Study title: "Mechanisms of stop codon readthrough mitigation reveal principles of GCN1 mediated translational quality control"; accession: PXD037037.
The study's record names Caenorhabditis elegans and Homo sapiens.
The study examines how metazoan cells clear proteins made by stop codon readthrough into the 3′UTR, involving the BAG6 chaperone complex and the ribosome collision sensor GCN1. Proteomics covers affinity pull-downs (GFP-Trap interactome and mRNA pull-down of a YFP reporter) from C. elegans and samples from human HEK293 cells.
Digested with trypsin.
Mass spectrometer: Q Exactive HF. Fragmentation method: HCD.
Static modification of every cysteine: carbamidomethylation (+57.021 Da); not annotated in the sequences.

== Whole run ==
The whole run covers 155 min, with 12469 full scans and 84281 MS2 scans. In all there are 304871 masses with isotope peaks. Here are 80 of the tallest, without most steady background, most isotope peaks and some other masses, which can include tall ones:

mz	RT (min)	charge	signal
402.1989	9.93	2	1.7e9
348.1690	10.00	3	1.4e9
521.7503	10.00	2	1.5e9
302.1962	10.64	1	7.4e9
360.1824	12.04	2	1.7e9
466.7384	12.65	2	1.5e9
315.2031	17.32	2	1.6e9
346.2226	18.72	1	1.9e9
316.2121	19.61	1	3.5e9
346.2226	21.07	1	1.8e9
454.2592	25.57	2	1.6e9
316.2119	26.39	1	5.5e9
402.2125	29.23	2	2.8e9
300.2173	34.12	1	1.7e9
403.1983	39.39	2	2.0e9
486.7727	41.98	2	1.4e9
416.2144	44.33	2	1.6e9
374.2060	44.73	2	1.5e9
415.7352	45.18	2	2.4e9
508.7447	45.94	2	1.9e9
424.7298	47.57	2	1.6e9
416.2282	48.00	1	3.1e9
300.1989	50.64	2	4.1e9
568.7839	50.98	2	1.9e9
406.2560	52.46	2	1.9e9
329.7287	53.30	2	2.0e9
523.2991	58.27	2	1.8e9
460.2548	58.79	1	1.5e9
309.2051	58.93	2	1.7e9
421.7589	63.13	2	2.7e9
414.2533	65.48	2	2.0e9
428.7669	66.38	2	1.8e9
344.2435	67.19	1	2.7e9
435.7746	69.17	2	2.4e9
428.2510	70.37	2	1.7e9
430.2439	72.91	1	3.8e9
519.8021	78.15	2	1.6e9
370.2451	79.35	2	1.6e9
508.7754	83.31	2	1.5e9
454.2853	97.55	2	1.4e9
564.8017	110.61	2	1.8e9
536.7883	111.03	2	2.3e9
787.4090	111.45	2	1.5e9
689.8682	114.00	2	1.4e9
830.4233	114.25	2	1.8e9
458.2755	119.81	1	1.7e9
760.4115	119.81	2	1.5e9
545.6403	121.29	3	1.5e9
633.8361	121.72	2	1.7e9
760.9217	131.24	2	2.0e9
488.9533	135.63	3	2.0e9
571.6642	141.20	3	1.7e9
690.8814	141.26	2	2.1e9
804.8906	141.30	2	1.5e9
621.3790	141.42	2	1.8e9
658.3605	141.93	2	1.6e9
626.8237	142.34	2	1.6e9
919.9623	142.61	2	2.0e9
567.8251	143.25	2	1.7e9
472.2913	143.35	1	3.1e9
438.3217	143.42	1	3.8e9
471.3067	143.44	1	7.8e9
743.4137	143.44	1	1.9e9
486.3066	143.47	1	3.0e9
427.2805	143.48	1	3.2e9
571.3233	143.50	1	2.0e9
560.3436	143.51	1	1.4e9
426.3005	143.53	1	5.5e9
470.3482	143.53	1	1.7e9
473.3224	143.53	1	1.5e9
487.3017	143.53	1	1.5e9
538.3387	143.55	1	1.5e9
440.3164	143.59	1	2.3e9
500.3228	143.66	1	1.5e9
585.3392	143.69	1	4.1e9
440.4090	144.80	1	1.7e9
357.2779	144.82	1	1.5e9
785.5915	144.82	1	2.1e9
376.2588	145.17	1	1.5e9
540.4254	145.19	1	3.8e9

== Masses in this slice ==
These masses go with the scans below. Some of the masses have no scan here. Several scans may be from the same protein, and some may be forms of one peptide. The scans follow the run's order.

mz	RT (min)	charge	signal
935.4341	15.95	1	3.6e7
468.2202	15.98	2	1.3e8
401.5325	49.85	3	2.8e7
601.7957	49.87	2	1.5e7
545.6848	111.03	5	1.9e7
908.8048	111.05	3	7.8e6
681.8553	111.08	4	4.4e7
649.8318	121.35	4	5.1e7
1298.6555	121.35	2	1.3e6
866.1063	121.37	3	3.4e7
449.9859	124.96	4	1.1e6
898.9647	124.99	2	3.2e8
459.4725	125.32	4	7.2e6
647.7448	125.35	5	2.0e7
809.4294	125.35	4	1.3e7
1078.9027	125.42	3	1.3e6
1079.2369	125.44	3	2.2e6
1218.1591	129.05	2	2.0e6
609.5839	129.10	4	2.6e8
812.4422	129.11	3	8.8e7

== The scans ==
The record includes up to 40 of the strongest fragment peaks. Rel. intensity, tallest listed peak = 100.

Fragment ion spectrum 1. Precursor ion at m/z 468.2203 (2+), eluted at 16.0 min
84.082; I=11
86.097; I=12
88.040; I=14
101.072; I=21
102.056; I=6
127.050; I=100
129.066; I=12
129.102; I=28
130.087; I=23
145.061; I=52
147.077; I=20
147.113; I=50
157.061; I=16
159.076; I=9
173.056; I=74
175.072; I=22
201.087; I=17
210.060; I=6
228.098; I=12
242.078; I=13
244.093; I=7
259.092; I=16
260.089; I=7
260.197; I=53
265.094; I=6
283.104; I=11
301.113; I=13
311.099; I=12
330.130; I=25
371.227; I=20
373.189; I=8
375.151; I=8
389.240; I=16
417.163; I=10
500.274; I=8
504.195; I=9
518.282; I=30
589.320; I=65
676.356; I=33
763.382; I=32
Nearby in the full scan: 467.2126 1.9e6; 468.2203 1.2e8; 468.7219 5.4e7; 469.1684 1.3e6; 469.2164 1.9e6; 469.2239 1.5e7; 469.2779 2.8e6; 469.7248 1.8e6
Likeliest peptide: GDSSAEELK - 0.99
Protein: Large ribosomal subunit protein eL13 (rpl-13, P91128) (or a close relative)
Fragment ions: 147.113 (y1 +K); 260.197 (y2 +L); 389.240 (y3 +E); 518.282 (y4 +E); 589.320 (y5 +A); 676.356 (y6 +S); 763.382 (y7 +S); 173.056 (b2 +GD); 260.089 (b3 +S); 129.102 (y1-H2O); 130.087 (y1-NH3); 371.227 (y3-H2O); 500.274 (y4-H2O); 373.189 (y7-H2O^2+); 242.078 (b3-H2O); 145.061 (a2); 147.077 (SS-CO internal); 157.061 (SS-H2O internal); 159.076 (SA internal); 175.072 (SS internal); 201.087 (AE internal); 259.092 (EE internal); 330.130 (AEE internal); 375.151 (SSAE internal); 417.163 (SAEE internal); 84.082 (K-NH3 immonium); 86.097 (L/I immonium); 88.040 (D immonium); 102.056 (E immonium)

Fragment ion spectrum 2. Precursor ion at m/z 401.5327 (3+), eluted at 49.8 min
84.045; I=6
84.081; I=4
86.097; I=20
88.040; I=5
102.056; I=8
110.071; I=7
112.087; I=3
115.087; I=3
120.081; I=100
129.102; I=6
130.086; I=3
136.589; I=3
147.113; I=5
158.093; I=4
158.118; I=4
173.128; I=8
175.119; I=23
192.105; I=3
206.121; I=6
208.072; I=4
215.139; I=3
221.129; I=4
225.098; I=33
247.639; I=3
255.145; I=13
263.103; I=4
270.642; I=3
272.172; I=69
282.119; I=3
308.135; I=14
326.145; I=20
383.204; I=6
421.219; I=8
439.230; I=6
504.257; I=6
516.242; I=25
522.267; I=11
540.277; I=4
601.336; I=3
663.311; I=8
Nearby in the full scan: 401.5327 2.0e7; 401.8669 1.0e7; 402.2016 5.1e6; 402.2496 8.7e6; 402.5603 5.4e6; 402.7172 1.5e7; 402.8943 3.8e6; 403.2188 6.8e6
Likeliest peptide: SHTITFDEPR - 0.99
Protein: Large ribosomal subunit protein eL13 (rpl-13, P91128)
Fragment ions: 175.119 (y1 +R); 272.172 (y2 +P); 136.589 (y2^2+); 516.242 (y4 +DE); 663.311 (y5 +F); 225.098 (b2 +SH); 326.145 (b3 +T); 439.230 (b4 +I); 540.277 (b5 +T); 270.642 (b5^2+); 158.093 (y1-NH3); 255.145 (y2-NH3); 383.204 (y3-H2O); 192.105 (y3-H2O^2+); 308.135 (b3-H2O); 421.219 (b4-H2O); 522.267 (b5-H2O); 215.139 (TI internal); 263.103 (FD internal); 84.045 (E-H2O immonium); 86.097 (L/I immonium); 88.040 (D immonium); 102.056 (E immonium); 110.071 (H immonium); 112.087 (R-NH3 immonium); 120.081 (F immonium)

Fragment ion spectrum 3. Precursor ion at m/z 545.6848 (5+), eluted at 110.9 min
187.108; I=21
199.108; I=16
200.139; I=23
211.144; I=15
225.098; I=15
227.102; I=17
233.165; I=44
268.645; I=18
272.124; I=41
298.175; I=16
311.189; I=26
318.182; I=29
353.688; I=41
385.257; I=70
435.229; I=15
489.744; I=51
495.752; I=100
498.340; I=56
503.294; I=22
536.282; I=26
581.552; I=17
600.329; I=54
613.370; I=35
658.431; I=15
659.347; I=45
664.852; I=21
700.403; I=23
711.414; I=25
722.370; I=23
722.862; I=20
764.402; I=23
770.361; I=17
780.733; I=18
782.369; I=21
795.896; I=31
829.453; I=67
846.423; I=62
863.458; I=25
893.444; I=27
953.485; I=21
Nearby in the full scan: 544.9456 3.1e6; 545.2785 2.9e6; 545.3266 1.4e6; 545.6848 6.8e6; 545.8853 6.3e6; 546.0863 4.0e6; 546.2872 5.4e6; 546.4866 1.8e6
Likeliest peptide: GDVLPLSHTITFDEPRQVTDAERK - 0.90
Protein: Large ribosomal subunit protein eL13 (rpl-13, P91128)
Fragment ions: 503.294 (y4); 600.329 (y10^2+); 664.852 (y11^2+ +E); 722.370 (y12^2+ +D); 795.896 (y13^2+ +F); 846.423 (y14^2+ +T); 953.485 (y16^2+ +TI); 780.733 (y20^3+); 272.124 (b3 +GDV); 298.175 (PLS internal); 536.282 (PLSHT internal)

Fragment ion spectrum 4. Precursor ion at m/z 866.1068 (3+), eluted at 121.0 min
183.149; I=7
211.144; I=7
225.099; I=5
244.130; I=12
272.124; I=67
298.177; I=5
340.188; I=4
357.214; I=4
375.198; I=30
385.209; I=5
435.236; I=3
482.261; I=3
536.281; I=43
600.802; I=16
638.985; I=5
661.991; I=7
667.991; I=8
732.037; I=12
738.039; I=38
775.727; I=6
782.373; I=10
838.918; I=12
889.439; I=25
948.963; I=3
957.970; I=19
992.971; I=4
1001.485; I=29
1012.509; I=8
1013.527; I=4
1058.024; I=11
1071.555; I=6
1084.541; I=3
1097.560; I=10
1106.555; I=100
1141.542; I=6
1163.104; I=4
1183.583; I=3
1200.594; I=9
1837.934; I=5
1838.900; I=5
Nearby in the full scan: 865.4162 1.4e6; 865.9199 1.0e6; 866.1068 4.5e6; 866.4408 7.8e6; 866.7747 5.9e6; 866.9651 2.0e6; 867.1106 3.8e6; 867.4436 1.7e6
Against scan 3, this peptide measures about 128.09 Da lighter. Shared peaks include that scan's b3. Shifted by that mass, divided by the ion's charge: that scan's y4 to 375.198 (y3 here), y10^2+ to 536.281 (y9^2+ here), y11^2+ to 600.802 (y10^2+ here), y14^2+ to 782.373 (y13^2+ here), y16^2+ to 889.439 (y15^2+ here).
Likeliest peptide: GDVLPLSHTITFDEPRQVTDAER - 0.99
Protein: Large ribosomal subunit protein eL13 (rpl-13, P91128)
Fragment ions: 375.198 (y3 +AER); 1071.555 (y9); 536.281 (y9^2+); 1200.594 (y10 +E); 600.802 (y10^2+); 782.373 (y13^2+ +TFD); 838.918 (y14^2+ +I); 889.439 (y15^2+ +T); 957.970 (y16^2+ +H); 1001.485 (y17^2+ +S); 1058.024 (y18^2+ +L); 1106.555 (y19^2+ +P); 1163.104 (y20^2+ +L); 272.124 (b3 +GDV); 385.209 (b4 +L); 482.261 (b5 +P); 948.963 (y16-H2O^2+); 992.971 (y17-NH3^2+); 244.130 (a3); 357.214 (a4); 183.149 (LP-CO internal); 211.144 (LP internal); 225.099 (SH internal); 298.177 (PLS internal); 435.236 (PLSH internal)

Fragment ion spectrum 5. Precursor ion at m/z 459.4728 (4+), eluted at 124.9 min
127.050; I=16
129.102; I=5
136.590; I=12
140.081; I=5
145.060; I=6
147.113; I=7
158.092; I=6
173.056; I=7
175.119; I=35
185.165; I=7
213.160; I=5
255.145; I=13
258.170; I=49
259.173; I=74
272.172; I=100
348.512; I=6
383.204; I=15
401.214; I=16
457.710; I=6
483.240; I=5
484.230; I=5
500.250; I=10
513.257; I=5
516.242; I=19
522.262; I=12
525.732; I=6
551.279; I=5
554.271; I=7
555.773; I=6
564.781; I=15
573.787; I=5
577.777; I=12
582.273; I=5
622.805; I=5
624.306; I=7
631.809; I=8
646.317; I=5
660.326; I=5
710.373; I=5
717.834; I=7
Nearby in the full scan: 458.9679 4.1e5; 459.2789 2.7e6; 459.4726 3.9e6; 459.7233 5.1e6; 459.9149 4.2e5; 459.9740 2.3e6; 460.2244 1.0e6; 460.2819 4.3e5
Likeliest peptide: no confident match

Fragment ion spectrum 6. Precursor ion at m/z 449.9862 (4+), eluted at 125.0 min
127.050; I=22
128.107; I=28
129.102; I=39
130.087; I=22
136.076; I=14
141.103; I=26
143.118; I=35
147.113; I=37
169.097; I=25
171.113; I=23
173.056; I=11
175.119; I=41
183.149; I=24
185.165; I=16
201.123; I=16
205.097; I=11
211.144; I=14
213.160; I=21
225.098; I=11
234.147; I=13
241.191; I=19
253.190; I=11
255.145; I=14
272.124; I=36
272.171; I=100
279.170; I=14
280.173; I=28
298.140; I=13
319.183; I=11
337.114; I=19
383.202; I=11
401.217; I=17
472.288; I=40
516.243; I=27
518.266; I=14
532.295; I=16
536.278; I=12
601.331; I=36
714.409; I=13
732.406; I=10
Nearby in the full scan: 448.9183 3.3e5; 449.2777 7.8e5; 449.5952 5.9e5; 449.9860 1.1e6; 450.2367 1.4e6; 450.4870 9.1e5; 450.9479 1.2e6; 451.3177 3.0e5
Compared with scan 2, the neutral mass is about 594.34 Da heavier. Shared peaks include scan 2's y1, y2 and y4.
Likeliest peptide: GDVLPLSHTITFDEPR - 0.90
Protein: Large ribosomal subunit protein eL13 (rpl-13, P91128)
Fragment ions: 175.119 (y1 +R); 272.171 (y2 +P); 401.217 (y3 +E); 516.243 (y4 +D); 173.056 (b2 +GD); 272.124 (b3 +V); 255.145 (y2-NH3); 383.202 (y3-H2O)

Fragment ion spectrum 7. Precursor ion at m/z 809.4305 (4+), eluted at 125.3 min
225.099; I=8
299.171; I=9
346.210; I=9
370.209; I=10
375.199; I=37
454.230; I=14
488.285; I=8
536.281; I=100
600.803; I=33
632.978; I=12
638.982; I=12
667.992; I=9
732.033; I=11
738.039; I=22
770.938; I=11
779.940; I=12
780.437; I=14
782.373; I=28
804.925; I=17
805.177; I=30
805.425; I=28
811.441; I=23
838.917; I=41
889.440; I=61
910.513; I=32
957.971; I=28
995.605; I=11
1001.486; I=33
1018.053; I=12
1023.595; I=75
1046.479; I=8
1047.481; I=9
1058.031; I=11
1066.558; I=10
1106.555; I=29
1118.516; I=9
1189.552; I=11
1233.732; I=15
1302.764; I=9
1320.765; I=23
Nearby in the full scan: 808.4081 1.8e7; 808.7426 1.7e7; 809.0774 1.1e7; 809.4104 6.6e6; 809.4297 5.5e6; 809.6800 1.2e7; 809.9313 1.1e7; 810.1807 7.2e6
Relative to scan 4, the neutral mass is about 638.39 Da heavier. The peaks in common include scan 4's y10^2+, y13^2+, y14^2+, y15^2+, y16^2+, y17^2+, y18^2+ and y19^2+. Moved by the same mass: scan 4's b3 to 910.513 (b9 here), b4 to 1023.595 (b10 here).
Likeliest peptide: VAAQLRGDVLPLSHTITFDEPRQVTDAER - 0.90
Protein: Large ribosomal subunit protein eL13 (rpl-13, P91128)
Fragment ions: 375.199 (y3 +AER); 536.281 (y9^2+); 600.803 (y10^2+ +E); 782.373 (y13^2+ +TFD); 838.917 (y14^2+ +I); 889.440 (y15^2+ +T); 957.971 (y16^2+ +H); 638.982 (y16^3+); 1001.486 (y17^2+ +S); 667.992 (y17^3+); 1058.031 (y18^2+ +L); 1106.555 (y19^2+ +P); 738.039 (y19^3+); 370.209 (b4); 811.441 (b8); 910.513 (b9 +V); 1023.595 (b10 +L); 1233.732 (b12 +PL); 1320.765 (b13 +S); 779.940 (b15^2+ +HT); 1018.053 (b19^2+); 1302.764 (b13-H2O); 770.938 (b15-H2O^2+); 995.605 (a10); 804.925 (prec-H2O^4+); 805.177 (prec-NH3^4+); 225.099 (SH internal); 780.437 (b15^2+ isotope); 805.425 (prec-NH3^4+ isotope)
Apparently also in the isolation window: LANALEPGAVEVAAAEENADAAAQK, 3+, precursor 808.41. Ions: 299.171 (b3); 346.210 (y3); 488.285 (y5); 1046.479 (y10)

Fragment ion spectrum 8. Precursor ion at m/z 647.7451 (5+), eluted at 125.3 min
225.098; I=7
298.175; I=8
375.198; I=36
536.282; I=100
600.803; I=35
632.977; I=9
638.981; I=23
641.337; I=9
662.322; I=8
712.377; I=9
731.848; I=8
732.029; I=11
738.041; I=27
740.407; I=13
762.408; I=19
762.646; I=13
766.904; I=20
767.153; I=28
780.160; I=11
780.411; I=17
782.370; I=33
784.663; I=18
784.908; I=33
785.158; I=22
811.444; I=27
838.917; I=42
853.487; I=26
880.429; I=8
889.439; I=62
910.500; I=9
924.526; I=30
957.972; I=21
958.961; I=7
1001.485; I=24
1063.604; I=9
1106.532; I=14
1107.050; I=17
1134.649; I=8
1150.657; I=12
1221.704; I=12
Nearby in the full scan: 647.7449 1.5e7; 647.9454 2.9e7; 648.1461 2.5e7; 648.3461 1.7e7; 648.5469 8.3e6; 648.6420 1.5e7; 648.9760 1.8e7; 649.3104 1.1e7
Same neutral mass as scan 7, at another charge and at about the same time. Shared peaks include scan 7's y10^2+, y13^2+, y14^2+, y15^2+, y16^2+, y16^3+, y17^2+ and y19^3+.
Likeliest peptide: VAAQLRGDVLPLSHTITFDEPRQVTDAER - 0.90
Protein: Large ribosomal subunit protein eL13 (rpl-13, P91128)
Fragment ions: 375.198 (y3 +AER); 536.282 (y9^2+); 600.803 (y10^2+ +E); 731.848 (y12^2+ +FD); 782.370 (y13^2+ +T); 838.917 (y14^2+ +I); 889.439 (y15^2+ +T); 957.972 (y16^2+ +H); 638.981 (y16^3+); 1001.485 (y17^2+ +S); 738.041 (y19^3+ +PL); 811.444 (b8); 910.500 (b9 +V); 880.429 (y15-H2O^2+); 225.098 (SH internal); 298.175 (PLS internal)

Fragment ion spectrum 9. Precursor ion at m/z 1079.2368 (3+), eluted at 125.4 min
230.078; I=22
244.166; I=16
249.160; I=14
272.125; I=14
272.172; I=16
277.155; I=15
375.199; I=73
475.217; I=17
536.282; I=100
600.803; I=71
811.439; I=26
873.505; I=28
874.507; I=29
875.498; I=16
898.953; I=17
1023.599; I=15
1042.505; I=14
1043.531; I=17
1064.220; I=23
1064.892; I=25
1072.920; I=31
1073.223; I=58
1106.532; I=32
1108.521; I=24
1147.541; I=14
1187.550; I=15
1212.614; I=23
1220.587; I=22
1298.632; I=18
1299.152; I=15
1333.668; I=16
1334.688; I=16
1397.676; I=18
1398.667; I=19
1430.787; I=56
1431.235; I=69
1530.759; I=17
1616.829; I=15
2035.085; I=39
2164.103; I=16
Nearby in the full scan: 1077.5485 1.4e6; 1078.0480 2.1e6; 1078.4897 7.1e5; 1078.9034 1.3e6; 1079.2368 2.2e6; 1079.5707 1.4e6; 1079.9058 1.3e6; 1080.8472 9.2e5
Likeliest peptide: VAAQLRGDVLPLSHTITFDEPRQVTDAER picked at isotope +1 - 0.60
Protein: Large ribosomal subunit protein eL13 (rpl-13, P91128), if the peptide is right
Fragment ions: 375.199 (y3 +AER); 536.282 (y9^2+); 600.803 (y10^2+ +E); 1106.532 (y19^2+); 1212.614 (y21^2+ +VL); 1298.632 (y23^2+ +GD); 811.439 (b8); 1023.599 (b10 +VL); 2035.085 (b19); 2164.103 (b20 +E); 1073.223 (prec-NH3^3+); 272.125 (GDV internal)

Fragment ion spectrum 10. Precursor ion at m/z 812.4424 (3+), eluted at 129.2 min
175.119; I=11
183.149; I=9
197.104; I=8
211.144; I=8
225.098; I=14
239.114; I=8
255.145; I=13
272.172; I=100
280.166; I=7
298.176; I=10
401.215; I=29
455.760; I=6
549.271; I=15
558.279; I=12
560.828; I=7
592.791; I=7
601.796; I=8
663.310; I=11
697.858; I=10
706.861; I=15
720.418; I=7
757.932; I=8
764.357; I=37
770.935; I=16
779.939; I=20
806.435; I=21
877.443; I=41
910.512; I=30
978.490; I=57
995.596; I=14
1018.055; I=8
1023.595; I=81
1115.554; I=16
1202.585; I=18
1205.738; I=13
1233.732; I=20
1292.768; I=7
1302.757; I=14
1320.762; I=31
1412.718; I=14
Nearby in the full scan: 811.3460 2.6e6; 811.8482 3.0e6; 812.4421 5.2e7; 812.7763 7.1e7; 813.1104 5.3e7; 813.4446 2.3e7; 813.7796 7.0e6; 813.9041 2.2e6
Against scan 6, this peptide measures about 638.39 Da heavier. Shared peaks include that scan's y1, y2 and y3. Shifted by that mass: scan 6's b3 to 910.512 (b9 here).
Likeliest peptide: VAAQLRGDVLPLSHTITFDEPR - 0.99
Protein: Large ribosomal subunit protein eL13 (rpl-13, P91128)
Fragment ions: 175.119 (y1 +R); 272.172 (y2 +P); 401.215 (y3 +E); 663.310 (y5 +FD); 764.357 (y6 +T); 877.443 (y7 +I); 978.490 (y8 +T); 1115.554 (y9 +H); 558.279 (y9^2+); 1202.585 (y10 +S); 601.796 (y10^2+); 1412.718 (y12 +PL); 706.861 (y12^2+); 910.512 (b9); 455.760 (b9^2+); 1023.595 (b10 +L); 560.828 (b11^2+ +P); 1233.732 (b12 +L); 1320.762 (b13 +S); 779.939 (b15^2+ +HT); 1018.055 (b19^2+); 255.145 (y2-NH3); 549.271 (y9-H2O^2+); 592.791 (y10-H2O^2+); 697.858 (y12-H2O^2+); 1302.757 (b13-H2O); 770.935 (b15-H2O^2+); 995.596 (a10); 1205.738 (a12); 1292.768 (a13); 806.435 (prec-H2O^3+); 183.149 (LP-CO internal); 197.104 (SH-CO internal); 211.144 (LP internal); 225.098 (SH internal); 239.114 (HT internal); 280.166 (PLS-H2O internal); 298.176 (PLS internal)

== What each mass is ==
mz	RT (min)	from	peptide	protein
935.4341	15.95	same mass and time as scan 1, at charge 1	GDSSAEELK	rpl-13 (or a close relative)
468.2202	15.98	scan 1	GDSSAEELK	rpl-13 (or a close relative)
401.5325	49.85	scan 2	SHTITFDEPR	rpl-13
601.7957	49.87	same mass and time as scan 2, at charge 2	SHTITFDEPR	rpl-13
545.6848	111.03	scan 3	GDVLPLSHTITFDEPRQVTDAERK	rpl-13
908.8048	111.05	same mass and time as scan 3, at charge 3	GDVLPLSHTITFDEPRQVTDAERK	rpl-13
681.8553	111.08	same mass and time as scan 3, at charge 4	GDVLPLSHTITFDEPRQVTDAERK	rpl-13
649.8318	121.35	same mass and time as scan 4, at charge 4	GDVLPLSHTITFDEPRQVTDAER	rpl-13
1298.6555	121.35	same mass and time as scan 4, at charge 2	GDVLPLSHTITFDEPRQVTDAER	rpl-13
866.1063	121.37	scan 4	GDVLPLSHTITFDEPRQVTDAER	rpl-13
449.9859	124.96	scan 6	GDVLPLSHTITFDEPR	rpl-13
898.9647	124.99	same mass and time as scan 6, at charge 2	GDVLPLSHTITFDEPR	rpl-13
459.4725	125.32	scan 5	unassigned	-
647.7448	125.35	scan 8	VAAQLRGDVLPLSHTITFDEPRQVTDAER	rpl-13
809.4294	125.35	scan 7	VAAQLRGDVLPLSHTITFDEPRQVTDAER	rpl-13
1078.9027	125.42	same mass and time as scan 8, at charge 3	VAAQLRGDVLPLSHTITFDEPRQVTDAER	rpl-13
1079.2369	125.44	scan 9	VAAQLRGDVLPLSHTITFDEPRQVTDAER picked at isotope +1 (uncertain)	rpl-13, if the peptide is right
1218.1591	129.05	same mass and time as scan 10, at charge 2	VAAQLRGDVLPLSHTITFDEPR	rpl-13
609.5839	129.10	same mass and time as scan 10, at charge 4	VAAQLRGDVLPLSHTITFDEPR	rpl-13
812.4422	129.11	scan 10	VAAQLRGDVLPLSHTITFDEPR	rpl-13

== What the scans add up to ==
- Scans 1, 2, 3, 4, 6, 7, 8 and 10: 7 peptides of Large ribosomal subunit protein eL13 (rpl-13, P91128). These scans cover residues 137-175 of its 207 residues. 1 of the peptides could also come from a close relative. Scan 9 may belong here too.